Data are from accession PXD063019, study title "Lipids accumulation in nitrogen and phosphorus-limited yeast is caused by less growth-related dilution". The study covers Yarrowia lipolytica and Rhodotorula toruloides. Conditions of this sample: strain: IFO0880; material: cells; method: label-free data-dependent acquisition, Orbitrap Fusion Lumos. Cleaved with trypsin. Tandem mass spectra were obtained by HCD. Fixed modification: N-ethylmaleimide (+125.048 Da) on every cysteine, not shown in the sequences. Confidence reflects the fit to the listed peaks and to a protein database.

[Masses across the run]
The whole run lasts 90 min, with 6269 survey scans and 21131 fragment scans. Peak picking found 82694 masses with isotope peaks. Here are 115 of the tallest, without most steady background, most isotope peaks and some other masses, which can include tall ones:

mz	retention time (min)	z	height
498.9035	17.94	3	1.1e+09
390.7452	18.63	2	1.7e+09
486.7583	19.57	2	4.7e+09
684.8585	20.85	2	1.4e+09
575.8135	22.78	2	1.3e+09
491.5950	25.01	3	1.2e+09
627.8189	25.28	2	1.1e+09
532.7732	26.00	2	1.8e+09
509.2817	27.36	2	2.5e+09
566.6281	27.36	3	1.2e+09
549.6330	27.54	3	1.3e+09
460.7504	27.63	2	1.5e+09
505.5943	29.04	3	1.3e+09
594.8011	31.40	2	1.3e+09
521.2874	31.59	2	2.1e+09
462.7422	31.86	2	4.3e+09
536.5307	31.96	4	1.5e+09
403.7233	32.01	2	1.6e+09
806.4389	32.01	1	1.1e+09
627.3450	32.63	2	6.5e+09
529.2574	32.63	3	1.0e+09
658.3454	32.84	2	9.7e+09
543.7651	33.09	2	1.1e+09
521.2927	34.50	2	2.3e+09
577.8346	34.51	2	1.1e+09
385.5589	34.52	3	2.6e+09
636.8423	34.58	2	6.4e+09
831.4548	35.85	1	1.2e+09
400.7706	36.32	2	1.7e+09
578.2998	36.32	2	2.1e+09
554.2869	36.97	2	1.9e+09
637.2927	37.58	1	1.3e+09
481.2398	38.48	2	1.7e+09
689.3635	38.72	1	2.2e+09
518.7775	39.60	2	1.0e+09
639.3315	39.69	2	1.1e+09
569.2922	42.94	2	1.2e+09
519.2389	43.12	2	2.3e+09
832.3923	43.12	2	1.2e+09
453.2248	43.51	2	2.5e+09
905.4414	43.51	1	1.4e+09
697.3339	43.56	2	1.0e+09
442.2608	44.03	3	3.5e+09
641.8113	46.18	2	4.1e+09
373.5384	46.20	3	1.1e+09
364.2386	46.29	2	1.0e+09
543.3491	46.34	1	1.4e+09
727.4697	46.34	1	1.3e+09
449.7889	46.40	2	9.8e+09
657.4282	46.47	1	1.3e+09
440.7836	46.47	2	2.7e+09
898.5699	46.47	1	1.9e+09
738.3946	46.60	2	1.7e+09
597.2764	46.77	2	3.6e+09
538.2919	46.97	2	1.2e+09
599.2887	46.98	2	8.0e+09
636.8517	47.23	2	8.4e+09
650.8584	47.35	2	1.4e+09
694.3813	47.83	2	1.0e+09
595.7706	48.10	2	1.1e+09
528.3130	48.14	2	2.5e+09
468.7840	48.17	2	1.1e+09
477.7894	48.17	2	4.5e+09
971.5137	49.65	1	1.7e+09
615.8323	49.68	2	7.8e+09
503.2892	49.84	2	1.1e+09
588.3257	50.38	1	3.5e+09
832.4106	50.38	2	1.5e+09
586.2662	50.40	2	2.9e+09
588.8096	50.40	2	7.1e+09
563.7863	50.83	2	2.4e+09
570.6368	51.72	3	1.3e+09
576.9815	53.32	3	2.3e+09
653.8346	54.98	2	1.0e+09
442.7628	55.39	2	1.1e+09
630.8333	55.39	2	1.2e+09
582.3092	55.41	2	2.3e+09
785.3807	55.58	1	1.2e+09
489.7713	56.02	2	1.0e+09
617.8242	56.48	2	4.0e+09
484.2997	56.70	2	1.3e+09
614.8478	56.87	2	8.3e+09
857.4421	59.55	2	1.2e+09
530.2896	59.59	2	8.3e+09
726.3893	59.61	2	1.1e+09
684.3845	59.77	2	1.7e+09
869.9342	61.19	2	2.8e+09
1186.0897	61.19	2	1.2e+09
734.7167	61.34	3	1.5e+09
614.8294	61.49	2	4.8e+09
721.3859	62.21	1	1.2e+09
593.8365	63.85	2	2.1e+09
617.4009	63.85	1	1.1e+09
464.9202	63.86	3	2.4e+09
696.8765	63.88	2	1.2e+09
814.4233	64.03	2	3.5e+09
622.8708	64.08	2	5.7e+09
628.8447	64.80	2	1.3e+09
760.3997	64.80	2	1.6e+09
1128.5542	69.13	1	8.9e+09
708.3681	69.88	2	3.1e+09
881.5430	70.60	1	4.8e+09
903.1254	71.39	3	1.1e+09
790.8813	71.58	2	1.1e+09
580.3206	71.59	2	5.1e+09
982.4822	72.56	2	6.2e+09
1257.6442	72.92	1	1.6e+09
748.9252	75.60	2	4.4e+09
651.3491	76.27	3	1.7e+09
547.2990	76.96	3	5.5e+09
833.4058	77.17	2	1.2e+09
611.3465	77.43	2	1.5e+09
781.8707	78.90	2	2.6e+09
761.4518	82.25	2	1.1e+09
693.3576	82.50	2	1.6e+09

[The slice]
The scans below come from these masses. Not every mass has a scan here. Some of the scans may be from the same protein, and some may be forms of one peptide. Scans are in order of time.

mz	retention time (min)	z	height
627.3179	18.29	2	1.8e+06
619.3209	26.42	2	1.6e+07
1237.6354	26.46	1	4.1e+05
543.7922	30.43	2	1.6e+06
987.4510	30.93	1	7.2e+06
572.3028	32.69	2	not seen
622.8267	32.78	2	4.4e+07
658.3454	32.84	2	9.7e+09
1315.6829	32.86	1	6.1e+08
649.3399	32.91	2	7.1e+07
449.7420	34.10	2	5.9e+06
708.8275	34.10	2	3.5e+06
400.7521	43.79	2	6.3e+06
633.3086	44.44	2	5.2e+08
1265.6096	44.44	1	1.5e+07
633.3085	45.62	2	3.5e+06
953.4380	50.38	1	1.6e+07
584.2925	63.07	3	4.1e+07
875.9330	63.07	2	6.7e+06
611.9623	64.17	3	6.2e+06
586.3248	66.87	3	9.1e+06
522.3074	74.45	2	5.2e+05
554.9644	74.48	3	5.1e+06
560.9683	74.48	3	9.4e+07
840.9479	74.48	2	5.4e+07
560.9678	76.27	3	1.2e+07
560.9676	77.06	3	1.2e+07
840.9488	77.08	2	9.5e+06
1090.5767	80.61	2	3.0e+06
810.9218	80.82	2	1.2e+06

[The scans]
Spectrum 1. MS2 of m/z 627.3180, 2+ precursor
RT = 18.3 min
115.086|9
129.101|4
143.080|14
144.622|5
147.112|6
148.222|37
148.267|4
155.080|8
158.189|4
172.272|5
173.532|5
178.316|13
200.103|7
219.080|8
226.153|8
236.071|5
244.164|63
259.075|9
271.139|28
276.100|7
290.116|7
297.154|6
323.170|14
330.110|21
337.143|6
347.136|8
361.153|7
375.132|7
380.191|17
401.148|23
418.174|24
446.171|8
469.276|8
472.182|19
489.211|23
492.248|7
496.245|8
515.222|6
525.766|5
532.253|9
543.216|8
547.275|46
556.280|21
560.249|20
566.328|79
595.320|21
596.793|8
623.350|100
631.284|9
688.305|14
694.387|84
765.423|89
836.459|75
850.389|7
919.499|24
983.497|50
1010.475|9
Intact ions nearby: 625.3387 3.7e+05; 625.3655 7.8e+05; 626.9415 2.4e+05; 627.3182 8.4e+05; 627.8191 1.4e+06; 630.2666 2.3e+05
Labelled peaks:
y(1)	147.112
y(2)	244.164
y(4)	469.276
y(5)	566.328
y(6)	623.350
y(7)	694.387
y(8)	765.423
y(9)	836.459
y(10)	983.497
y(10)++	492.248
y(11)++	556.280
b(2)	143.080
b(3)	271.139
b(4)	418.174
b(5)	489.211
b(6)	560.249
b(7)	631.284
b(8)	688.305
b(11)	1010.475
y(1)-H2O	129.101
y(2)-H2O	226.153
y(10)-CH4SO	919.499
b(4)-NH3	401.148
b(5)-NH3	472.182
b(6)-NH3	543.216
a(2)	115.086
a(6)	532.253
precursor-CH4SO++	595.320
GP internal	155.080
AQ internal	200.103
M[Oxidation]A internal	219.080
QM[Oxidation] internal	276.100
M[Oxidation]AA internal	290.116
AAGP internal	297.154
PPQ internal	323.170
AQM[Oxidation] internal	347.136
M[Oxidation]AAA internal	361.153
GPPQ internal	380.191
Proposed sequence: AAQM[Oxidation]AAAGPPQPK, very strong, 99%
From: hydroxyisourate hydrolase (FGENESH: predicted gene_1.646, A0A0K3C8I9)

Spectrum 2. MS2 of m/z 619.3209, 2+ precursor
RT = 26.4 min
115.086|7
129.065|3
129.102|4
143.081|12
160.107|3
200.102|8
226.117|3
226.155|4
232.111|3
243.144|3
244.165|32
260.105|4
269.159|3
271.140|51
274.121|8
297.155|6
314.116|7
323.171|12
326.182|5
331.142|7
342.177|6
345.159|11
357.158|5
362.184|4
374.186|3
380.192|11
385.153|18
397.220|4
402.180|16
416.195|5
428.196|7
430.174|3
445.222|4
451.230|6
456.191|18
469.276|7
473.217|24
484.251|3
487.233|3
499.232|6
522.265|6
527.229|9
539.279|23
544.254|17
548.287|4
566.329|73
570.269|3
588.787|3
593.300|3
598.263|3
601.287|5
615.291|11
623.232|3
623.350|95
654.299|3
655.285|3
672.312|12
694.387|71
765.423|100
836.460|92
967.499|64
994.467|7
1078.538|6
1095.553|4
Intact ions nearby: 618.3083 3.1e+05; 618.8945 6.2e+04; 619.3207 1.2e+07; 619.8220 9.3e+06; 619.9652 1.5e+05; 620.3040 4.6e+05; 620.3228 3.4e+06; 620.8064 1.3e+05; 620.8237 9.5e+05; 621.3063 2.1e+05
Relative to scan 1, the neutral mass is about 15.99 Da lighter. Shared peaks include that scan's b(3), y(2), y(4), y(5), y(6), y(7), y(8) and y(9). Shifted by that mass: that scan's b(4) to 402.180, b(5) to 473.217, b(6) to 544.254, b(7) to 615.291, b(8) to 672.312.
Labelled peaks:
y(2)	244.165
y(4)	469.276
y(5)	566.329
y(6)	623.350
y(7)	694.387
y(8)	765.423
y(9)	836.460
y(10)	967.499
y(10)++	484.251
y(11)	1095.553
y(11)++	548.287
b(2)	143.081
b(3)	271.140
b(4)	402.180
b(5)	473.217
b(6)	544.254
b(7)	615.291
b(8)	672.312
b(11)	994.467
y(1)-H2O	129.102
y(2)-H2O	226.155
y(11)-NH3	1078.538
b(4)-NH3	385.153
b(5)-NH3	456.191
b(6)-NH3	527.229
b(7)-NH3	598.263
b(8)-H2O	654.299
b(8)-NH3	655.285
a(2)	115.086
a(3)	243.144
a(4)	374.186
a(5)	445.222
AG internal	129.065
AQ internal	200.102
PQ internal	226.117
QM-CO internal	232.111
QM internal	260.105
MAA internal	274.121
AAGP internal	297.155
PPQ internal	323.171
AQM internal	331.142
MAAA internal	345.159
GPPQ internal	380.192
Proposed sequence: AAQMAAAGPPQPK, very strong, 99%
From: hydroxyisourate hydrolase (FGENESH: predicted gene_1.646, A0A0K3C8I9)

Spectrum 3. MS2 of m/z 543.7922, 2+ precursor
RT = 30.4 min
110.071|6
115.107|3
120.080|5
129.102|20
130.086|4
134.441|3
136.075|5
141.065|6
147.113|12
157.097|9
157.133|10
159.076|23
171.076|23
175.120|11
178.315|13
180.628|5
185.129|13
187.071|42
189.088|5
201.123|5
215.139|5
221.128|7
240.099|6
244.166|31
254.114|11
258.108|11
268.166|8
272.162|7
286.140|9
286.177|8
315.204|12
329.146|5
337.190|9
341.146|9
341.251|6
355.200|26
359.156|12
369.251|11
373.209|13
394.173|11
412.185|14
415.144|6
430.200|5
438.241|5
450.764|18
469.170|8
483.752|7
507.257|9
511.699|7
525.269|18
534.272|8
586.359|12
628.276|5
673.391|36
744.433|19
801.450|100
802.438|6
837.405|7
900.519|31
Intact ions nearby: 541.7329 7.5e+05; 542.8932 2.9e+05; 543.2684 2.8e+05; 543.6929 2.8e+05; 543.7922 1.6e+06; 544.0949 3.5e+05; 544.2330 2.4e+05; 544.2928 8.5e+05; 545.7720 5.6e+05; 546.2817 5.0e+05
Labelled peaks:
y(1)	147.113
y(2)	244.166
y(3)	315.204
y(6)	586.359
y(7)	673.391
y(8)	744.433
y(9)	801.450
y(10)	900.519
y(10)++	450.764
b(2)	187.071
b(3)	286.140
y(1)-H2O	129.102
y(1)-NH3	130.086
a(2)	159.076
VG internal	157.097
AL-CO internal	157.133
AL internal	185.129
SAL internal	272.162
Proposed sequence: GEVGASSALAPK, very strong, 99%
From: FGENESH: predicted gene_11.196 protein (FGENESH: predicted gene_11.196, A0A0K3CJJ3)

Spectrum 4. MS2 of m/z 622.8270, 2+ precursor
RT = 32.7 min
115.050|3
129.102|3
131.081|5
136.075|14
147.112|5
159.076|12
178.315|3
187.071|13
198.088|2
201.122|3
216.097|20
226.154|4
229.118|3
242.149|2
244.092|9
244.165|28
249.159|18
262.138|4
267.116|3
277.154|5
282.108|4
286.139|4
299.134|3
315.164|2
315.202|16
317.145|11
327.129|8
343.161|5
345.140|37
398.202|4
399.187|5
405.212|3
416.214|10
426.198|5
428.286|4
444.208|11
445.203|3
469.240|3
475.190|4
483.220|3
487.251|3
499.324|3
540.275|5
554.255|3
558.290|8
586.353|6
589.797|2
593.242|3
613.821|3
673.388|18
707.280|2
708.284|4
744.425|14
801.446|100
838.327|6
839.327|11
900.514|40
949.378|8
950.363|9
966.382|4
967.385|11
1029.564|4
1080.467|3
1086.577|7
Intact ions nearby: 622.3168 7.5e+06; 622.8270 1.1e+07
Relative to scan 3, this peptide measures about 158.07 Da heavier. The peaks in common include that scan's y(1), y(2), y(3), y(6), y(7), y(8), y(9) and y(10). Shifted by that mass: scan 3's b(2) to 345.140 (b(4) here), b(3) to 444.208 (b(5) here).
Labelled peaks:
y(1)	147.112
y(2)	244.165
y(3)	315.202
y(4)	428.286
y(5)	499.324
y(6)	586.353
y(7)	673.388
y(8)	744.425
y(9)	801.446
y(10)	900.514
y(11)	1029.564
y(12)	1086.577
b(2)	159.076
b(3)	216.097
b(4)	345.140
b(5)	444.208
y(1)-H2O	129.102
y(2)-H2O	226.154
b(3)-H2O	198.088
b(4)-H2O	327.129
b(5)-H2O	426.198
b(6)-H2O	483.220
b(7)-H2O	554.255
a(2)	131.081
a(4)	317.145
a(5)	416.214
precursor-H2O++	613.821
GG internal	115.050
GE internal	187.071
EV-CO internal	201.122
EV internal	229.118
GGE internal	244.092
GEV internal	286.139
VGAS internal	315.164
GGEV internal	343.161
Proposed sequence: TGGEVGASSALAPK, very strong, 99%
From: FGENESH: predicted gene_11.196 protein (FGENESH: predicted gene_11.196, A0A0K3CJJ3)

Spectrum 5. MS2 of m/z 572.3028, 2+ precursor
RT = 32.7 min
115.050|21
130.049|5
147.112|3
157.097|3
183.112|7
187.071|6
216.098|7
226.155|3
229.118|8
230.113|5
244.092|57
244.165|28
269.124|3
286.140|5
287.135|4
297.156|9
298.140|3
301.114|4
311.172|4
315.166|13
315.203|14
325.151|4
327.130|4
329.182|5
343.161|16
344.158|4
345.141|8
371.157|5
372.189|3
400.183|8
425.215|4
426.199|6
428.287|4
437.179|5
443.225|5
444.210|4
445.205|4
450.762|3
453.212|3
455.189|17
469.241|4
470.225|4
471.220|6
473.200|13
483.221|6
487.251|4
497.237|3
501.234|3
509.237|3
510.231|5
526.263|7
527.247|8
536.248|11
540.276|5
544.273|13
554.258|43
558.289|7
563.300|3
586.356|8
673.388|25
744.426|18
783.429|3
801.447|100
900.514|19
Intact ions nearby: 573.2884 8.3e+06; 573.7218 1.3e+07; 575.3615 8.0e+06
Compared with scan 3, the neutral mass is about 57.02 Da heavier. The peaks in common include scan 3's y(2), y(3), y(6), y(7), y(8), y(9), y(10) and y(10)++. Shifted by that mass: scan 3's b(2) to 244.092 (b(3) here), b(3) to 343.161 (b(4) here).
Labelled peaks:
y(1)	147.112
y(2)	244.165
y(3)	315.203
y(4)	428.287
y(6)	586.356
y(7)	673.388
y(8)	744.426
y(9)	801.447
y(10)	900.514
y(10)++	450.762
b(2)	115.050
b(3)	244.092
b(4)	343.161
b(5)	400.183
b(6)	471.220
y(2)-H2O	226.155
y(9)-H2O	783.429
b(4)-H2O	325.151
b(6)-H2O	453.212
a(3)	216.098
a(4)	315.166
a(5)	372.189
a(6)	443.225
precursor-H2O++	563.300
VG internal	157.097
GE internal	187.071
EV internal	229.118
GEV internal	286.140
Proposed sequence: GGEVGASSALAPK, very strong, 99%
From: FGENESH: predicted gene_11.196 protein (FGENESH: predicted gene_11.196, A0A0K3CJJ3)

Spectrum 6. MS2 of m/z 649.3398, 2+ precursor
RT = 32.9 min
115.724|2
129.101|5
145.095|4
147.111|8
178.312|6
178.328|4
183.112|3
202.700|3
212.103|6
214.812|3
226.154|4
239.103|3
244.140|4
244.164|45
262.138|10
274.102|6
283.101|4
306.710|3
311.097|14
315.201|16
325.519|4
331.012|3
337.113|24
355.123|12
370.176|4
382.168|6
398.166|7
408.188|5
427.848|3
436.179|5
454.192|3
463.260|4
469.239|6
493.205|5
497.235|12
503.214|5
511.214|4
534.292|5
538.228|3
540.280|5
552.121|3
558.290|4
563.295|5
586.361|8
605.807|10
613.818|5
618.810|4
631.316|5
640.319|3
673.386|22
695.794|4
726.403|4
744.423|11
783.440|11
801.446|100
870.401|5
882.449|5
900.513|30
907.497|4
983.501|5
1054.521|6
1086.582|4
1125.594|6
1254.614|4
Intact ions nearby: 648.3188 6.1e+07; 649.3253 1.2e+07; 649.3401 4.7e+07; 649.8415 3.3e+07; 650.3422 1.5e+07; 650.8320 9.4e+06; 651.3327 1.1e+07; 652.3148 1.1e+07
Labelled peaks:
y(1)	147.111
y(2)	244.164
y(3)	315.201
y(6)	586.361
y(7)	673.386
y(8)	744.423
y(9)	801.446
y(10)	900.513
y(13)	1125.594
y(13)++	563.295
y(14)++	613.818
b(5)	398.166
b(6)	497.235
b(11)	870.401
b(13)	1054.521
y(1)-H2O	129.101
y(2)-H2O	226.154
y(8)-H2O	726.403
y(9)-H2O	783.440
b(3)-H2O	212.103
a(2)	145.095
a(6)	469.239
Proposed sequence: ATGGE[Dehydrated]VGASSALAPK, weak, 40%; alternatively AT[Dehydrated]GGEVGASSALAPK, very weak, 30%; alternatively another sequence or form, very weak, 30%
The peaks do not settle the modification site.
From: FGENESH: predicted gene_11.196 protein (FGENESH: predicted gene_11.196, A0A0K3CJJ3), if the peptide is right

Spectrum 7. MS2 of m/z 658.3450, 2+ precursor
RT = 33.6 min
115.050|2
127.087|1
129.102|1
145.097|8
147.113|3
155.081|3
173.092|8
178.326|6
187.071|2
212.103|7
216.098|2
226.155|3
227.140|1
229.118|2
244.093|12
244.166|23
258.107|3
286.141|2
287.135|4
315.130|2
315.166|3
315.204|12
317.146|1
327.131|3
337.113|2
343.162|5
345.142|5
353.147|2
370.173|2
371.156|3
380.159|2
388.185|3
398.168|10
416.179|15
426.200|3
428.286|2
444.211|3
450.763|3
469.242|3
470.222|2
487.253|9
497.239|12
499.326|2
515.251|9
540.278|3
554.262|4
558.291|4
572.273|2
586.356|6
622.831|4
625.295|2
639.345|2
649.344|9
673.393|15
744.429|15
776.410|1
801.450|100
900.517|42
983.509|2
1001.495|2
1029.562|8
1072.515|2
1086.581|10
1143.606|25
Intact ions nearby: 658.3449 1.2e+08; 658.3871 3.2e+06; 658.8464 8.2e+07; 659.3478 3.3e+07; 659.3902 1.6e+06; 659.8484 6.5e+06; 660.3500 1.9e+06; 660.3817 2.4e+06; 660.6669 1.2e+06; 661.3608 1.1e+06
Relative to scan 4, this peptide measures about 71.04 Da heavier. Shared peaks include that scan's y(5), y(6), y(7), y(8), y(9), y(10), y(11) and y(12). Moved by the same mass: that scan's b(3) to 287.135 (b(4) here), b(4) to 416.179 (b(5) here), b(5) to 515.251 (b(6) here).
Labelled peaks:
y(1)	147.113
y(2)	244.166
y(3)	315.204
y(4)	428.286
y(5)	499.326
y(6)	586.356
y(7)	673.393
y(8)	744.429
y(9)	801.450
y(10)	900.517
y(10)++	450.763
y(11)	1029.562
y(12)	1086.581
y(13)	1143.606
y(14)++	622.831
b(2)	173.092
b(4)	287.135
b(5)	416.179
b(6)	515.251
b(7)	572.273
b(12)	1001.495
y(1)-H2O	129.102
y(2)-H2O	226.155
y(2)-NH3	227.140
b(2)-H2O	155.081
b(3)-H2O	212.103
b(5)-H2O	398.168
b(6)-H2O	497.239
b(7)-H2O	554.262
b(8)-H2O	625.295
a(2)	145.097
a(5)	388.185
a(6)	487.253
precursor-H2O++	649.344
GG internal	115.050
GE internal	187.071
TGG internal	216.098
EV internal	229.118
GGE internal	244.093
GEV internal	286.141
VGAS internal	315.166
ASSA internal	317.146
GGEV internal	343.162
TGGE internal	345.142
Proposed sequence: ATGGEVGASSALAPK, very strong, 99%
From: FGENESH: predicted gene_11.196 protein (FGENESH: predicted gene_11.196, A0A0K3CJJ3)

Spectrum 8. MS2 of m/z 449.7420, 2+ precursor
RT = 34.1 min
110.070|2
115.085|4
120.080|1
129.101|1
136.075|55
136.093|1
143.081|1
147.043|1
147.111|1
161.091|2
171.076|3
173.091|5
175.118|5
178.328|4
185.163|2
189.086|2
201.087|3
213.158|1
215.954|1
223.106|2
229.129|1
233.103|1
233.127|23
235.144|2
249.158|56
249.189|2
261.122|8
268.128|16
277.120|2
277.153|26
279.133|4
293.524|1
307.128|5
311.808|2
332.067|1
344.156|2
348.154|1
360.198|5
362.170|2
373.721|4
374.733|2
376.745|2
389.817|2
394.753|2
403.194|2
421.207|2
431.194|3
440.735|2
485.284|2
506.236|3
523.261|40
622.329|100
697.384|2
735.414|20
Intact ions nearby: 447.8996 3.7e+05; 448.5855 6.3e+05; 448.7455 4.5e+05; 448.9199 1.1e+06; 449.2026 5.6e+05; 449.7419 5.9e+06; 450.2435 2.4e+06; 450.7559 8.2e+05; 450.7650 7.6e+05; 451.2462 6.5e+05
Labelled peaks:
y(1)	175.118
y(3)	360.198
y(4)	523.261
y(5)	622.329
y(6)	735.414
b(2)	277.153
y(2)-NH3	229.129
y(4)-NH3	506.236
a(2)	249.158
precursor-H2O++	440.735
LV-CO internal	185.163
LV internal	213.158
imm Y	136.075
Proposed sequence: YLVYNAR, very strong, 99%
From: BY PROTMAP: gi|472585556|gb|EMS23107.1| GTP cyclohydrolase II [Rhodosporidium toruloides NP11] (FGENESH: predicted gene_14.48, A0A0K3CPL1)

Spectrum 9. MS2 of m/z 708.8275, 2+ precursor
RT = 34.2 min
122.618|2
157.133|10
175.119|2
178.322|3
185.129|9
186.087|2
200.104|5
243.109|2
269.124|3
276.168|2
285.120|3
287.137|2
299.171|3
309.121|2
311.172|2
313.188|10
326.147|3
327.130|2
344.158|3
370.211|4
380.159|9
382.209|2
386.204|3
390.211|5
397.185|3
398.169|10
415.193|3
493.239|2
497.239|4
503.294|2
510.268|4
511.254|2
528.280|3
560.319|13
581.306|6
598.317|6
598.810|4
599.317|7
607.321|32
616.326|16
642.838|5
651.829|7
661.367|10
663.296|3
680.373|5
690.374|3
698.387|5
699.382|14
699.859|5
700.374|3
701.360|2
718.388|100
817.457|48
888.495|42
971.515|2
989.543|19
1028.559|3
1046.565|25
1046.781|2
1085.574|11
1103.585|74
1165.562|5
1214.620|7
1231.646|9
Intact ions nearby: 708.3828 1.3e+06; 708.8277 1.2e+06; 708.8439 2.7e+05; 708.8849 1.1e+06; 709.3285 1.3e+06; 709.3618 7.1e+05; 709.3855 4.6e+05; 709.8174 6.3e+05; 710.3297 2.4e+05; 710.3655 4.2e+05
Labelled peaks: nothing assigned
Proposed sequence: no confident match
Some peaks fit a peptide that may have been co-isolated: LAQGGTAVGTGLNTR (2+, m/z 708.38): y(1) 175.119, b(2) 185.129, y(2) 276.168, b(3) 313.188, b(4) 370.211, y(3) 390.211, y(4) 503.294, b(6) 528.280, y(5) 560.319, b(7) 599.317, y(6) 661.367, b(8) 698.387, y(7) 718.388, y(8) 817.457, y(9) 888.495, y(10) 989.543, y(11) 1046.565, y(12) 1103.585, y(13) 1231.646

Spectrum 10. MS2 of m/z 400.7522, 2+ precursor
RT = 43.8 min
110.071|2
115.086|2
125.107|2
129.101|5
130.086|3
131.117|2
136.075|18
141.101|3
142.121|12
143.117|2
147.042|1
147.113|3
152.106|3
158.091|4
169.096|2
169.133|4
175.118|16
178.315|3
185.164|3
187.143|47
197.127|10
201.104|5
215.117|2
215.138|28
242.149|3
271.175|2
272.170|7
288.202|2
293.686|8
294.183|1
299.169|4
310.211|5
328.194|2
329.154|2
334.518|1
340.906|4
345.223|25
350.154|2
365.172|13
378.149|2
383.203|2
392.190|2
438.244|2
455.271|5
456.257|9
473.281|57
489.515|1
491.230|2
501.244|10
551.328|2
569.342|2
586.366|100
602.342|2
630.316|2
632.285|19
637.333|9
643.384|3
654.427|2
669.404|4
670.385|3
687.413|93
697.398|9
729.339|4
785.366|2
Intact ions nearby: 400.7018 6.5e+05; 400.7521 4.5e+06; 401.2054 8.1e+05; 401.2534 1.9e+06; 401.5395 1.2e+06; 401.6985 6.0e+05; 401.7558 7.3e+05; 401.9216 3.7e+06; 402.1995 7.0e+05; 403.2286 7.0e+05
Labelled peaks:
y(1)	175.118
y(2)	288.202
y(3)	345.223
y(4)	473.281
y(5)	586.366
y(5)++	293.686
y(6)	687.413
b(2)	215.138
y(1)-NH3	158.091
y(2)-NH3	271.175
y(3)-NH3	328.194
y(4)-H2O	455.271
y(4)-NH3	456.257
y(5)-NH3	569.342
y(6)-H2O	669.404
y(6)-NH3	670.385
b(2)-H2O	197.127
b(3)-H2O	310.211
a(2)	187.143
IQ internal	242.149
IQG internal	299.169
Proposed sequence: ITIQGLR, very strong, 99%
From: BY PROTMAP: gi|472582085|gb|EMS19787.1| splicing factor, arginine/serine-rich 4 [Rhodosporidium toruloides NP11] gi|647394323|emb|CDR35552.1| RHTO0S01e01860g1_1 [Rhodosporidium toruloides] (FGENESH: predicted gene_10.269, A0A0K3CQT7)

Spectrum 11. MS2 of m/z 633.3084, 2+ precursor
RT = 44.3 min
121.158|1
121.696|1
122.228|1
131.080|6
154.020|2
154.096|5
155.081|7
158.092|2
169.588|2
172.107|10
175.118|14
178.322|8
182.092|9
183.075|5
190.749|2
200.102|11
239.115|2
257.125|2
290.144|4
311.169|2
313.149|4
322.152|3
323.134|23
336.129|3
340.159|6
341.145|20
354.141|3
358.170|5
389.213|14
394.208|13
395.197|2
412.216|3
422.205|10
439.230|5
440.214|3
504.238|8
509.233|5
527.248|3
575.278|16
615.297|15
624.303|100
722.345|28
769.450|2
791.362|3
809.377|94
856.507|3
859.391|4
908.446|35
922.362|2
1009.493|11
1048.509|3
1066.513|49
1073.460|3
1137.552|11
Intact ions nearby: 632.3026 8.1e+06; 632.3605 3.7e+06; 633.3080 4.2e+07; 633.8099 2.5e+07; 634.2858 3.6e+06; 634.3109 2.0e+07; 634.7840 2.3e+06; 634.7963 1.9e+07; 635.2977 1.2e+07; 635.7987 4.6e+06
Labelled peaks:
y(1)	175.118
y(2)	290.144
y(3)	389.213
y(4)	504.238
y(5)	575.278
y(6)	722.345
y(7)	809.377
y(8)	908.446
y(9)	1009.493
y(10)	1066.513
y(11)	1137.552
b(2)	200.102
b(3)	257.125
b(4)	358.170
y(1)-NH3	158.092
y(7)-H2O	791.362
y(10)-H2O	1048.509
b(2)-H2O	182.092
b(2)-NH3	183.075
b(3)-H2O	239.115
b(4)-H2O	340.159
b(4)-NH3	341.145
b(5)-H2O	439.230
b(5)-NH3	440.214
b(6)-NH3	527.248
b(9)-H2O	859.391
a(2)	172.107
precursor-H2O++	624.303
Proposed sequence: QAGTVSFADVDR, very strong, 99%
From: BY PROTMAP: gi|472582085|gb|EMS19787.1| splicing factor, arginine/serine-rich 4 [Rhodosporidium toruloides NP11] gi|647394323|emb|CDR35552.1| RHTO0S01e01860g1_1 [Rhodosporidium toruloides] (FGENESH: predicted gene_10.269, A0A0K3CQT7)

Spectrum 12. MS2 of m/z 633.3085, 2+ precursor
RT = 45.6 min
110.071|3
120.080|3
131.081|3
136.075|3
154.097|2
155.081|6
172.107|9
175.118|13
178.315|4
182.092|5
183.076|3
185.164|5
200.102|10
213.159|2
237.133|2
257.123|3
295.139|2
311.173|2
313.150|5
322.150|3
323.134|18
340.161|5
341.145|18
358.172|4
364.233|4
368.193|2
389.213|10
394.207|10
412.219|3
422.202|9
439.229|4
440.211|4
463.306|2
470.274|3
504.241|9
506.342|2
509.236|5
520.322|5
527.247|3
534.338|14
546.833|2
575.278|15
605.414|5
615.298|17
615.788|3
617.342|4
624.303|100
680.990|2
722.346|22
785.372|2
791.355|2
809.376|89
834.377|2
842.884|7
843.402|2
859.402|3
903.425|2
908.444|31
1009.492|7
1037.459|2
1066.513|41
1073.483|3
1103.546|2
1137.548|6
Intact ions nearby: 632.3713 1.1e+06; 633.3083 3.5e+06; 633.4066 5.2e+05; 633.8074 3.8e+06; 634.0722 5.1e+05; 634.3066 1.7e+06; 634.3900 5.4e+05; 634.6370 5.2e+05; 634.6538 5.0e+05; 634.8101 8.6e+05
Same precursor as scan 11. Shared peaks include scan 11's y(4), y(5), y(6), y(7), y(8), y(9), y(10) and y(11).
Labelled peaks:
y(1)	175.118
y(3)	389.213
y(4)	504.241
y(5)	575.278
y(6)	722.346
y(7)	809.376
y(8)	908.444
y(9)	1009.492
y(10)	1066.513
y(11)	1137.548
b(2)	200.102
b(3)	257.123
b(4)	358.172
b(2)-H2O	182.092
b(2)-NH3	183.076
b(4)-H2O	340.161
b(4)-NH3	341.145
b(5)-H2O	439.229
b(5)-NH3	440.211
b(6)-NH3	527.247
b(11)-H2O	1073.483
a(2)	172.107
precursor-H2O++	624.303
imm F	120.080
Proposed sequence: QAGTVSFADVDR, very strong, 99%
From: BY PROTMAP: gi|472582085|gb|EMS19787.1| splicing factor, arginine/serine-rich 4 [Rhodosporidium toruloides NP11] gi|647394323|emb|CDR35552.1| RHTO0S01e01860g1_1 [Rhodosporidium toruloides] (FGENESH: predicted gene_10.269, A0A0K3CQT7)

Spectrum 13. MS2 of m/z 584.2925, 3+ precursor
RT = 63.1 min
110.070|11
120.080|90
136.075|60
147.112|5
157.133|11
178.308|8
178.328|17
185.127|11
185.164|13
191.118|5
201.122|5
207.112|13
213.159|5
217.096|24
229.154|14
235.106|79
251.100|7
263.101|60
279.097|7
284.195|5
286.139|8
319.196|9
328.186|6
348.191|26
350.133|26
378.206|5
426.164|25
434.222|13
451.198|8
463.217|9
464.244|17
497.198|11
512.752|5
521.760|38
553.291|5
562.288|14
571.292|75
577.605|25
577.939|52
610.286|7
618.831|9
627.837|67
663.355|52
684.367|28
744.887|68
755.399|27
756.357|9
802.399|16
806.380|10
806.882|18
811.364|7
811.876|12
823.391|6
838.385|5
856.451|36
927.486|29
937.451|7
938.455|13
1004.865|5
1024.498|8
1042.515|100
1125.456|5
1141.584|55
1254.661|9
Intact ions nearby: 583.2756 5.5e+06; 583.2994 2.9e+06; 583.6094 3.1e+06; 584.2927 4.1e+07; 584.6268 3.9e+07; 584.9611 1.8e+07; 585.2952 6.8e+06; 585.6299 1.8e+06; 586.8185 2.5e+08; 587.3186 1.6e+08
Labelled peaks:
y(1)	147.112
y(3)	319.196
y(4)	434.222
y(6)	684.367
y(7)	755.399
y(7)++	378.206
y(8)	856.451
y(9)	927.486
y(9)++	464.244
y(10)	1042.515
y(10)++	521.760
y(11)	1141.584
y(12)	1254.661
y(12)++	627.837
y(13)++	663.355
y(14)++	744.887
y(15)++	802.399
b(2)	263.101
b(3)	426.164
b(4)	497.198
b(5)	610.286
y(2)-NH3	201.122
y(10)-H2O	1024.498
y(10)-H2O++	512.752
y(11)-H2O++	562.288
y(12)-H2O++	618.831
a(2)	235.106
AL-CO internal	157.133
AL internal	185.127
LV-CO internal	185.164
LV internal	213.159
DY-CO internal	251.100
DY internal	279.097
ALV internal	284.195
VDA internal	286.139
LVD internal	328.186
YAL internal	348.191
DYA internal	350.133
DYAL internal	463.217
imm H	110.070
imm F	120.080
imm Y	136.075
Proposed sequence: FDYALVDATALHDTAK, very strong, 99%
From: Mannosyltransferase (FGENESH: predicted gene_15.192, A0A0K3CRE4)

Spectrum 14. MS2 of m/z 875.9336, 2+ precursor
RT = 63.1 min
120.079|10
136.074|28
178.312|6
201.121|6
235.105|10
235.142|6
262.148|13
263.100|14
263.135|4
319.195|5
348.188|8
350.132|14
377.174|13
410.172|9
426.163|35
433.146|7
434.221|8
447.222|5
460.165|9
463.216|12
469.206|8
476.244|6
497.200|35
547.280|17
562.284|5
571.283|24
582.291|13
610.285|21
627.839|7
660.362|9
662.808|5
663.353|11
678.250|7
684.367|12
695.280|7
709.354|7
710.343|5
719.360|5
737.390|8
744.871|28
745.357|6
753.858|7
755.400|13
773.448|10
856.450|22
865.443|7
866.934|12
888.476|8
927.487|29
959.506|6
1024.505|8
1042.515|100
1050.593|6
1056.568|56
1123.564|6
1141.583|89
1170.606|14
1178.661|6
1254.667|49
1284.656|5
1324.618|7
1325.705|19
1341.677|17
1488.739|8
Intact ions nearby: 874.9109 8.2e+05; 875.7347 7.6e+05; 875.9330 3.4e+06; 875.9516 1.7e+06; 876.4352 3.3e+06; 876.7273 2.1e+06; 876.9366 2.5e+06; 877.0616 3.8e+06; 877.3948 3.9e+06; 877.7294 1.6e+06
Same neutral mass as scan 13, at another charge and at about the same time. Shared peaks include that scan's y(7), y(8), y(9), y(10), y(11), y(12), y(12)++ and y(13)++.
Labelled peaks:
y(3)	319.195
y(4)	434.221
y(5)	571.283
y(6)	684.367
y(7)	755.400
y(8)	856.450
y(9)	927.487
y(10)	1042.515
y(11)	1141.583
y(12)	1254.667
y(12)++	627.839
y(13)	1325.705
y(13)++	663.353
b(2)	263.100
b(3)	426.163
b(4)	497.200
b(5)	610.285
b(6)	709.354
y(2)-NH3	201.121
y(7)-H2O	737.390
y(10)-H2O	1024.505
y(11)-H2O	1123.564
y(11)-H2O++	562.284
a(2)	235.105
a(4)	469.206
a(5)	582.291
precursor-H2O++	866.934
YAL internal	348.188
DYA internal	350.132
DYAL internal	463.216
imm F	120.079
imm Y	136.074
Proposed sequence: FDYALVDATALHDTAK, very strong, 99%
From: Mannosyltransferase (FGENESH: predicted gene_15.192, A0A0K3CRE4)

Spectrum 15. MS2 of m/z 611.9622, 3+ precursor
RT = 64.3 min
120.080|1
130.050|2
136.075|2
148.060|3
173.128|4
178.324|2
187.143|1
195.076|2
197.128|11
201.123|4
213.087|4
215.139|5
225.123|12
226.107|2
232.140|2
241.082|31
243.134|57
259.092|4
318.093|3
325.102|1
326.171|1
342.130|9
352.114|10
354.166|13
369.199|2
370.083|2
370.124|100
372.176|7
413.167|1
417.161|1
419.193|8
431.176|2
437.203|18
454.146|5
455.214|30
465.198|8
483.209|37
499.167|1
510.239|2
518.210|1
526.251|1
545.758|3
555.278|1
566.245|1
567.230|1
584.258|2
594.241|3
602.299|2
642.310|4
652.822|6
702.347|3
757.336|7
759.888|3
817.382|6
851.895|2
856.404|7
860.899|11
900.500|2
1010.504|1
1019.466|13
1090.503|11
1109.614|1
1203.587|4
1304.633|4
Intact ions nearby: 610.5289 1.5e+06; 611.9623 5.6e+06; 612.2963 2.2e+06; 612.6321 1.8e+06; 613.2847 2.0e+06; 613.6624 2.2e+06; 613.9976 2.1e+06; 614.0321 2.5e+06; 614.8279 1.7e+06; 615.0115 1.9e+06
Labelled peaks:
y(2)	232.140
y(3)	369.199
y(4)	555.278
y(5)	642.310
y(6)	757.336
y(7)	856.404
y(8)	1019.466
y(8)++	510.239
y(9)	1090.503
y(9)++	545.758
y(10)	1203.587
y(10)++	602.299
y(11)	1304.633
y(11)++	652.822
y(14)++	817.382
y(15)++	860.899
b(2)	201.123
b(4)	431.176
y(15)-H2O++	851.895
b(4)-H2O	413.167
a(2)	173.128
imm Y	136.075
Proposed sequence: ISDDVTLAYVDSWHGR, very strong, 99%
From: Proteophosphoglycan ppg4 (AAT19DRAFT_16846, A0A2T0A4H9)

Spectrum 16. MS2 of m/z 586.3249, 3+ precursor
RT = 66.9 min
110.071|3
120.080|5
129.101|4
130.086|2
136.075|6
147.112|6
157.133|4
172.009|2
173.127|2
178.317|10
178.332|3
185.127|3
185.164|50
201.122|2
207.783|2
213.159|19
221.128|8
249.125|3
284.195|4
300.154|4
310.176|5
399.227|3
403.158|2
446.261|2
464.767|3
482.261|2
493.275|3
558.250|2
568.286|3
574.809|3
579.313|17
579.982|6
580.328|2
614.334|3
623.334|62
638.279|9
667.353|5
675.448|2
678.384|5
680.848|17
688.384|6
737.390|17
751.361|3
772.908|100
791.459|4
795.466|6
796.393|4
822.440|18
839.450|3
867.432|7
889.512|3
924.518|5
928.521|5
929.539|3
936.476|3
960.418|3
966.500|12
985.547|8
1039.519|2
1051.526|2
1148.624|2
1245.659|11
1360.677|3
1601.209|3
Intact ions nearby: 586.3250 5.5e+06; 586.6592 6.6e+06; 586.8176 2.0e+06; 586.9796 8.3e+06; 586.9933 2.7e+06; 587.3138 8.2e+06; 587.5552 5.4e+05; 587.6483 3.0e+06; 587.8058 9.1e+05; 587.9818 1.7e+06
Labelled peaks:
y(1)	147.112
y(2)	310.176
y(4)	482.261
y(5)	579.313
y(6)	678.384
y(7)	791.459
y(8)	928.521
y(8)++	464.767
y(9)	985.547
y(9)++	493.275
y(10)	1148.624
y(10)++	574.809
y(11)	1245.659
y(11)++	623.334
y(12)	1360.677
y(12)++	680.848
y(13)++	737.390
y(14)++	772.908
y(15)++	822.440
b(2)	213.159
b(3)	284.195
b(9)	966.500
y(1)-H2O	129.101
y(1)-NH3	130.086
y(11)-H2O++	614.334
a(2)	185.164
precursor-H2O+++	580.328
AL-CO internal	157.133
AL internal	185.127
ALD internal	300.154
PYGHL internal	568.286
PYGHLV internal	667.353
imm H	110.071
imm Y	136.075
Proposed sequence: IVALDPYGHLVPTAYK, very strong, 99%
From: BY PROTMAP: gi|472585556|gb|EMS23107.1| GTP cyclohydrolase II [Rhodosporidium toruloides NP11] (FGENESH: predicted gene_14.48, A0A0K3CPL1)

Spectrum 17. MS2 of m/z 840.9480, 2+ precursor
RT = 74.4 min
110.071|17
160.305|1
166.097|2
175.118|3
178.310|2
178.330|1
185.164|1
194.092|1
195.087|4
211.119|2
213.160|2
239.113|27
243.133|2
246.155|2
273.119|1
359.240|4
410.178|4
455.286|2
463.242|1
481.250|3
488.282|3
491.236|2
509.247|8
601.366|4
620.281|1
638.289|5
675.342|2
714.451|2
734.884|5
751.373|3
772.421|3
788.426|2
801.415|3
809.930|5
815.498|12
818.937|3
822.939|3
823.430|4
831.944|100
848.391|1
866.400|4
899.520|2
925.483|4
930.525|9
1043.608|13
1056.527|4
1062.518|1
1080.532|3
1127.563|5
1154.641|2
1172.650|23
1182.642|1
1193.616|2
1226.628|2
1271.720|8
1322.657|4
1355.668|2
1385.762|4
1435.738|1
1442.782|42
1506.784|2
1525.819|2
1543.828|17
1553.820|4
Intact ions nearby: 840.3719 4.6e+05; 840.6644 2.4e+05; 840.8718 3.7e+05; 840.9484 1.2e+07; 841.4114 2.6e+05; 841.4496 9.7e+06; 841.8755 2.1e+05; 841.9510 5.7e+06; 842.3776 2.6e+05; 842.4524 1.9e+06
Labelled peaks:
y(1)	175.118
y(2)	246.155
y(3)	359.240
y(4)	488.282
y(5)	601.366
y(6)	714.451
y(7)	815.498
y(8)	930.525
y(9)	1043.608
y(10)	1172.650
y(11)	1271.720
y(12)	1385.762
y(13)	1442.782
y(14)	1543.828
y(14)++	772.421
b(2)	239.113
b(4)	410.178
b(5)	509.247
b(6)	638.289
b(7)	751.373
b(8)	866.400
b(10)	1080.532
b(11)	1193.616
b(12)	1322.657
b(13)	1435.738
b(14)	1506.784
y(10)-H2O	1154.641
y(14)-H2O	1525.819
b(5)-H2O	491.236
b(6)-H2O	620.281
b(8)-H2O	848.391
b(10)-H2O	1062.518
a(2)	211.119
a(5)	481.250
precursor-H2O++	831.944
EL internal	243.133
TGN internal	273.119
imm H	110.071
Proposed sequence: HTGNVELDTIIEIAR, very strong, 99%
From: FGENESH: predicted gene_11.196 protein (FGENESH: predicted gene_11.196, A0A0K3CJJ3)

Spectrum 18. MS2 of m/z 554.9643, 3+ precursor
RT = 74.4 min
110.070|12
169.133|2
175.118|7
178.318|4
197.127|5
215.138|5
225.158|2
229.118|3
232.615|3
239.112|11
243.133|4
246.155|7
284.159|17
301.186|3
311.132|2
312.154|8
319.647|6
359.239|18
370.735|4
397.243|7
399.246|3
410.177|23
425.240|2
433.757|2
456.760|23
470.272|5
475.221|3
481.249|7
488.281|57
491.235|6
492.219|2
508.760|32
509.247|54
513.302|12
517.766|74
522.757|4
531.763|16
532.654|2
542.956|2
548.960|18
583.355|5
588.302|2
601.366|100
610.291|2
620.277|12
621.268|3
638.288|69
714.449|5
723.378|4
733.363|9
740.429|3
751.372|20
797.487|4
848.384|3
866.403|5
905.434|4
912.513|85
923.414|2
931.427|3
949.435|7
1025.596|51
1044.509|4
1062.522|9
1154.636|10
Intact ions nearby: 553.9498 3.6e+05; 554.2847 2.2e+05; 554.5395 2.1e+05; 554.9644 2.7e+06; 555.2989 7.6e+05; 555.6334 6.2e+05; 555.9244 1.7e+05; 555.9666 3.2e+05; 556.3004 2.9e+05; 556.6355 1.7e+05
Compared with scan 17, the neutral mass is about 18.01 Da lighter. Recurring here: that scan's b(7), b(8), y(1), y(2), y(3), y(4), y(5) and y(6). Shifted by that mass: scan 17's b(10) to 1062.522, y(7) to 797.487, y(8) to 912.513, y(9) to 1025.596, y(10) to 1154.636.
Labelled peaks:
y(1)	175.118
y(2)	246.155
y(3)	359.239
y(4)	488.281
y(5)	601.366
y(5)++	301.186
y(6)	714.449
y(7)	797.487
y(7)++	399.246
y(8)	912.513
y(8)++	456.760
y(9)	1025.596
y(9)++	513.302
y(10)	1154.636
b(2)	239.112
b(4)	410.177
b(5)	509.247
b(6)	638.288
b(6)++	319.647
b(7)	751.372
b(8)	866.403
b(9)	949.435
b(9)++	475.221
b(10)	1062.522
b(10)++	531.763
b(11)++	588.302
y(4)-H2O	470.272
y(5)-H2O	583.355
b(5)-H2O	491.235
b(5)-NH3	492.219
b(6)-H2O	620.277
b(6)-NH3	621.268
b(6)-NH3++	311.132
b(7)-H2O	733.363
b(8)-H2O	848.384
b(9)-H2O	931.427
b(10)-H2O	1044.509
b(10)-H2O++	522.757
a(5)	481.249
a(6)	610.291
a(7)	723.378
precursor-H2O+++	548.960
T[Dehydrated]I-CO internal	169.133
T[Dehydrated]I internal	197.127
EL-CO internal	215.138
VE internal	229.118
EL internal	243.133
LDT[Dehydrated] internal	312.154
LDT[Dehydrated]I internal	425.240
imm H	110.070
Proposed sequence: HTGNVELDT[Dehydrated]IIEIAR, strong, 90%
From: FGENESH: predicted gene_11.196 protein (FGENESH: predicted gene_11.196, A0A0K3CJJ3)

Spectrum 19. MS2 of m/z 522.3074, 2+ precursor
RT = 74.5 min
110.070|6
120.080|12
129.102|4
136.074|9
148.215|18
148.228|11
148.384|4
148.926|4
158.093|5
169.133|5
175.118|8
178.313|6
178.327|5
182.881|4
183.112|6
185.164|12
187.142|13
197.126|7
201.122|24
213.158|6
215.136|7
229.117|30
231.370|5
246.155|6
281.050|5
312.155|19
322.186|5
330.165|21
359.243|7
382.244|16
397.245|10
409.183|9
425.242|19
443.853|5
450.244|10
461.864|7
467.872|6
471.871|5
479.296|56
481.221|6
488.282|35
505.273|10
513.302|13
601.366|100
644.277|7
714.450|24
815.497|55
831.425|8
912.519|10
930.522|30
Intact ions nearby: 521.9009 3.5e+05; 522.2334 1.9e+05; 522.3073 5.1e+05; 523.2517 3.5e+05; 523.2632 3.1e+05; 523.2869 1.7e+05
Relative to scan 17, this peptide measures about 637.28 Da lighter. Recurring here: that scan's y(1), y(2), y(3), y(4), y(5), y(6), y(7) and y(8). Shifted by that mass: that scan's b(8) to 229.117 (b(2) here).
Labelled peaks:
y(1)	175.118
y(2)	246.155
y(3)	359.243
y(4)	488.282
y(5)	601.366
y(6)	714.450
y(7)	815.497
y(8)	930.522
b(2)	229.117
b(3)	330.165
y(1)-NH3	158.093
y(8)-H2O	912.519
b(3)-H2O	312.155
b(4)-H2O	425.242
a(2)	201.122
precursor-H2O++	513.302
TI-CO internal	187.142
TI-H2O internal	197.126
TI internal	215.136
Proposed sequence: LDTIIEIAR, very strong, 99%
From: FGENESH: predicted gene_11.196 protein (FGENESH: predicted gene_11.196, A0A0K3CJJ3)

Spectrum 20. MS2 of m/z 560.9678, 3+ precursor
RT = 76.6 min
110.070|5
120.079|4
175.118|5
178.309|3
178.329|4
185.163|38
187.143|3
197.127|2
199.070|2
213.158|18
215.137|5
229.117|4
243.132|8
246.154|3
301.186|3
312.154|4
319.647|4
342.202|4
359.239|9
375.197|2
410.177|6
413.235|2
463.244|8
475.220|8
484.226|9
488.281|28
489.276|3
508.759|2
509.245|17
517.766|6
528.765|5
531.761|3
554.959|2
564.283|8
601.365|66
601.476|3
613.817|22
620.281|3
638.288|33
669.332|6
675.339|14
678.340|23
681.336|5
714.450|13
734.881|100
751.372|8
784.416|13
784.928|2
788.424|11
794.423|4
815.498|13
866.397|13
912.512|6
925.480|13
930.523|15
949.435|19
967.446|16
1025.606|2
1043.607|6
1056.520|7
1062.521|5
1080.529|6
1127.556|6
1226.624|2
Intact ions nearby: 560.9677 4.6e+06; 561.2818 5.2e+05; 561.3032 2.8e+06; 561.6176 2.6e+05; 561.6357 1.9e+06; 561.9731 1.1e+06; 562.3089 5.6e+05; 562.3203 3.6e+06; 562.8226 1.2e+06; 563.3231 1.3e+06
Same neutral mass as scan 17, at another charge, but 2 min later. Recurring here: that scan's y(2), y(3), y(4), y(5), y(6), y(7), y(8) and y(9).
Labelled peaks:
y(1)	175.118
y(2)	246.154
y(3)	359.239
y(4)	488.281
y(5)	601.365
y(5)++	301.186
y(6)	714.450
y(7)	815.498
y(8)	930.523
y(9)	1043.607
b(4)	410.177
b(5)	509.245
b(6)	638.288
b(6)++	319.647
b(7)	751.372
b(8)	866.397
b(9)	967.446
b(9)++	484.226
b(10)	1080.529
y(8)-H2O	912.512
y(9)-H2O	1025.606
b(6)-H2O	620.281
b(9)-H2O	949.435
b(9)-H2O++	475.220
b(10)-H2O	1062.521
b(10)-H2O++	531.761
precursor-H2O+++	554.959
TI-CO internal	187.143
TI-H2O internal	197.127
TI internal	215.137
VE internal	229.117
EL internal	243.132
VEL internal	342.202
imm H	110.070
Proposed sequence: HTGNVELDTIIEIAR, very strong, 99%
From: FGENESH: predicted gene_11.196 protein (FGENESH: predicted gene_11.196, A0A0K3CJJ3)

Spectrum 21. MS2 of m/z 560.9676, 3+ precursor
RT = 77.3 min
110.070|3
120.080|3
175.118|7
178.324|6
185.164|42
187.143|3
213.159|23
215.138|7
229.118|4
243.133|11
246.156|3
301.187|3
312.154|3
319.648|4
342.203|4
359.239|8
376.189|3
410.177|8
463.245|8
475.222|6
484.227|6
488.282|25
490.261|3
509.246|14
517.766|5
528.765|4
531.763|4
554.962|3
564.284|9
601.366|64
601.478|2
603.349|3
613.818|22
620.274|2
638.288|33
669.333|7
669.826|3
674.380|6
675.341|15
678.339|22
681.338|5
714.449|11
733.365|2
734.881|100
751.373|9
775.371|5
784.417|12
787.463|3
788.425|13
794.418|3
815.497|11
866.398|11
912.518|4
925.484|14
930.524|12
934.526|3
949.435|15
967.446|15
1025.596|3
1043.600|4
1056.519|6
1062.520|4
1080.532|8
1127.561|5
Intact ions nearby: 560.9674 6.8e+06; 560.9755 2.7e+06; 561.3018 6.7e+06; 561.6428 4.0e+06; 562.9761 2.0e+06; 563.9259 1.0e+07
Same neutral mass as scan 17, at another charge, but 3 min later. The peaks in common include scan 17's y(2), y(3), y(4), y(5), y(6), y(7), y(8) and y(9).
Labelled peaks:
y(1)	175.118
y(2)	246.156
y(3)	359.239
y(4)	488.282
y(5)	601.366
y(5)++	301.187
y(6)	714.449
y(7)	815.497
y(8)	930.524
y(9)	1043.600
b(4)	410.177
b(5)	509.246
b(6)	638.288
b(6)++	319.648
b(7)	751.373
b(7)++	376.189
b(8)	866.398
b(9)	967.446
b(9)++	484.227
b(10)	1080.532
y(8)-H2O	912.518
y(9)-H2O	1025.596
b(6)-H2O	620.274
b(7)-H2O	733.365
b(9)-H2O	949.435
b(9)-H2O++	475.222
b(10)-H2O	1062.520
b(10)-H2O++	531.763
precursor-H2O+++	554.962
TI-CO internal	187.143
TI internal	215.138
VE internal	229.118
EL internal	243.133
VEL internal	342.203
imm H	110.070
Proposed sequence: HTGNVELDTIIEIAR, very strong, 99%
From: FGENESH: predicted gene_11.196 protein (FGENESH: predicted gene_11.196, A0A0K3CJJ3)

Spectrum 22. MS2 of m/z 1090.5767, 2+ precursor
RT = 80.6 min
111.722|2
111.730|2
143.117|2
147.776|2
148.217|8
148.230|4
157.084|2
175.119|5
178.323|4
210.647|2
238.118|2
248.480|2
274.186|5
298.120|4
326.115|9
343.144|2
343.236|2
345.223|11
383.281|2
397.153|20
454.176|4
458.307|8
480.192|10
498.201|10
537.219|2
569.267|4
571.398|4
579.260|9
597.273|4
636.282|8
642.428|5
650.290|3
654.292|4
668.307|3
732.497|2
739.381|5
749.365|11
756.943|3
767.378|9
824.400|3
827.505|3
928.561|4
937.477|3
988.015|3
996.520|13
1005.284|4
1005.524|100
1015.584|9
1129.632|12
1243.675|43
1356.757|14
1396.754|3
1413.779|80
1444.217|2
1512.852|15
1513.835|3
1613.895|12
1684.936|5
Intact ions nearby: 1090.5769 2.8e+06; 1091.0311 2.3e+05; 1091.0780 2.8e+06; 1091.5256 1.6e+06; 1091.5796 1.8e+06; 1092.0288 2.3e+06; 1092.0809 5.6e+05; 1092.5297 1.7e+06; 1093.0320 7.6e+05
Labelled peaks:
y(1)	175.119
y(2)	274.186
y(3)	345.223
y(4)	458.307
y(5)	571.398
y(6)	642.428
y(8)	827.505
y(9)	928.561
y(10)	1015.584
y(11)	1129.632
y(12)	1243.675
y(13)	1356.757
y(14)	1413.779
y(15)	1512.852
y(16)	1613.895
y(17)	1684.936
y(19)++	1005.524
b(6)	668.307
b(7)	767.378
b(8)	824.400
b(9)	937.477
y(14)-NH3	1396.754
y(19)-H2O++	996.520
b(6)-H2O	650.290
b(7)-H2O	749.365
a(2)	143.117
a(7)	739.381
PC-CO internal	298.120
PC internal	326.115
PCA internal	397.153
PCAT internal	498.201
PCATV internal	597.273
PCATVG internal	654.292
Proposed sequence: GIPCATVGINNSTNAALLAVR, very strong, 99%
From: Phosphoribosylaminoimidazole carboxylase (AAT19DRAFT_12132, A0A2T0AFF2)

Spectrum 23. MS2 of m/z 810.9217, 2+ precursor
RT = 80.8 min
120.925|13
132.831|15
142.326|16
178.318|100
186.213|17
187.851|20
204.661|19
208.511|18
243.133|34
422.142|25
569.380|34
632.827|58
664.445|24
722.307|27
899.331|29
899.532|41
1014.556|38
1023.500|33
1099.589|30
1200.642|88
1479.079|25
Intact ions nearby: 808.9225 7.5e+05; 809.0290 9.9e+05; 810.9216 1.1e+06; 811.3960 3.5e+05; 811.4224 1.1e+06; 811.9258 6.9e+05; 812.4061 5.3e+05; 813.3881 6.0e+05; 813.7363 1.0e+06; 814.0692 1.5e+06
Labelled peaks:
y(5)	569.380
y(9)	899.532
y(10)	1014.556
y(11)	1200.642
b(6)	722.307
Proposed sequence: YGSIWDGSSVPLLAR, strong, 90%
From: RHTO0S06e05952g1_1 (RHTO0S_06e05952g, A0A061AX23)

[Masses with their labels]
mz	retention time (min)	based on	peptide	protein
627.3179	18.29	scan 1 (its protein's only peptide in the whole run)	AAQM[Oxidation]AAAGPPQPK	hydroxyisourate hydrolase (A0A0K3C8I9) (rests on one peptide)
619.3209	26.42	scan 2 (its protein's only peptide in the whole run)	AAQMAAAGPPQPK	hydroxyisourate hydrolase (A0A0K3C8I9) (rests on one peptide)
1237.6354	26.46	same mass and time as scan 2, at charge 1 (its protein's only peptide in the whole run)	AAQMAAAGPPQPK	hydroxyisourate hydrolase (A0A0K3C8I9) (rests on one peptide)
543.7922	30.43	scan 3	GEVGASSALAPK	FGENESH: predicted gene_11.196 protein (A0A0K3CJJ3)
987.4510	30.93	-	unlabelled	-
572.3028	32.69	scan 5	GGEVGASSALAPK	FGENESH: predicted gene_11.196 protein (A0A0K3CJJ3)
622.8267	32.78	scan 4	TGGEVGASSALAPK	FGENESH: predicted gene_11.196 protein (A0A0K3CJJ3)
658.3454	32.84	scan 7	ATGGEVGASSALAPK	FGENESH: predicted gene_11.196 protein (A0A0K3CJJ3)
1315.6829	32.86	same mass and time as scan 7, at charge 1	ATGGEVGASSALAPK	FGENESH: predicted gene_11.196 protein (A0A0K3CJJ3)
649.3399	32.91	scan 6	ATGGE[Dehydrated]VGASSALAPK (only a guess)	FGENESH: predicted gene_11.196 protein (A0A0K3CJJ3), if the peptide is right
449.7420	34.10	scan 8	YLVYNAR	BY PROTMAP: gi|472585556|gb|EMS23107.1| GTP cyclohydrolase II [Rhodosporidium toruloides NP11] (A0A0K3CPL1)
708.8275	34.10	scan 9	unlabelled	-
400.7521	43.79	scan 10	ITIQGLR	BY PROTMAP: gi|472582085|gb|EMS19787.1| splicing factor, arginine/serine-rich 4 [Rhodosporidium toruloides NP11] gi|647394323|emb|CDR35552.1| RHTO0S01e01860g1_1 [Rhodosporidium toruloides] (A0A0K3CQT7)
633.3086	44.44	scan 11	QAGTVSFADVDR	BY PROTMAP: gi|472582085|gb|EMS19787.1| splicing factor, arginine/serine-rich 4 [Rhodosporidium toruloides NP11] gi|647394323|emb|CDR35552.1| RHTO0S01e01860g1_1 [Rhodosporidium toruloides] (A0A0K3CQT7)
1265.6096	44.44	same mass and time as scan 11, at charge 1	QAGTVSFADVDR	BY PROTMAP: gi|472582085|gb|EMS19787.1| splicing factor, arginine/serine-rich 4 [Rhodosporidium toruloides NP11] gi|647394323|emb|CDR35552.1| RHTO0S01e01860g1_1 [Rhodosporidium toruloides] (A0A0K3CQT7)
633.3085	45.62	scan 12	QAGTVSFADVDR	BY PROTMAP: gi|472582085|gb|EMS19787.1| splicing factor, arginine/serine-rich 4 [Rhodosporidium toruloides NP11] gi|647394323|emb|CDR35552.1| RHTO0S01e01860g1_1 [Rhodosporidium toruloides] (A0A0K3CQT7)
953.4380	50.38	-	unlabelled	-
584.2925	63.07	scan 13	FDYALVDATALHDTAK	Mannosyltransferase (A0A0K3CRE4)
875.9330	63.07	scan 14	FDYALVDATALHDTAK	Mannosyltransferase (A0A0K3CRE4)
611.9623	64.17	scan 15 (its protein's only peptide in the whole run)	ISDDVTLAYVDSWHGR	Proteophosphoglycan ppg4 (A0A2T0A4H9) (rests on one peptide)
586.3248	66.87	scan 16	IVALDPYGHLVPTAYK	BY PROTMAP: gi|472585556|gb|EMS23107.1| GTP cyclohydrolase II [Rhodosporidium toruloides NP11] (A0A0K3CPL1)
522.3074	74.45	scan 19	LDTIIEIAR	FGENESH: predicted gene_11.196 protein (A0A0K3CJJ3)
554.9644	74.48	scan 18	HTGNVELDT[Dehydrated]IIEIAR	FGENESH: predicted gene_11.196 protein (A0A0K3CJJ3)
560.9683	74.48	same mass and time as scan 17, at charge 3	HTGNVELDTIIEIAR	FGENESH: predicted gene_11.196 protein (A0A0K3CJJ3)
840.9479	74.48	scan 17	HTGNVELDTIIEIAR	FGENESH: predicted gene_11.196 protein (A0A0K3CJJ3)
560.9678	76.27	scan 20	HTGNVELDTIIEIAR	FGENESH: predicted gene_11.196 protein (A0A0K3CJJ3)
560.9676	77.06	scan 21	HTGNVELDTIIEIAR	FGENESH: predicted gene_11.196 protein (A0A0K3CJJ3)
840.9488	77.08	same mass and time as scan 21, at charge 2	HTGNVELDTIIEIAR	FGENESH: predicted gene_11.196 protein (A0A0K3CJJ3)
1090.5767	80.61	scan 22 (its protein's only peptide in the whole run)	GIPCATVGINNSTNAALLAVR	Phosphoribosylaminoimidazole carboxylase (A0A2T0AFF2) (rests on one peptide)
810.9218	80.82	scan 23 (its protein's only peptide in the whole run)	YGSIWDGSSVPLLAR	RHTO0S06e05952g1_1 (A0A061AX23) (rests on one peptide)

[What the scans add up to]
- Scans 3, 4, 5, 7, 17, 18, 19, 20 and 21: 6 peptides of FGENESH: predicted gene_11.196 protein (FGENESH: predicted gene_11.196, A0A0K3CJJ3). These scans cover residues 35-49 and 118-132 of its 185 residues. Scan 6 may belong here too.
- Scans 8 and 16: 2 peptides of BY PROTMAP: gi|472585556|gb|EMS23107.1| GTP cyclohydrolase II [Rhodosporidium toruloides NP11] (FGENESH: predicted gene_14.48, A0A0K3CPL1). These scans cover residues 202-217 and 437-443 of its 554 residues.
- Scans 10, 11 and 12: 2 peptides of BY PROTMAP: gi|472582085|gb|EMS19787.1| splicing factor, arginine/serine-rich 4 [Rhodosporidium toruloides NP11] gi|647394323|emb|CDR35552.1| RHTO0S01e01860g1_1 [Rhodosporidium toruloides] (FGENESH: predicted gene_10.269, A0A0K3CQT7). These scans cover residues 124-130 and 144-155 of its 283 residues.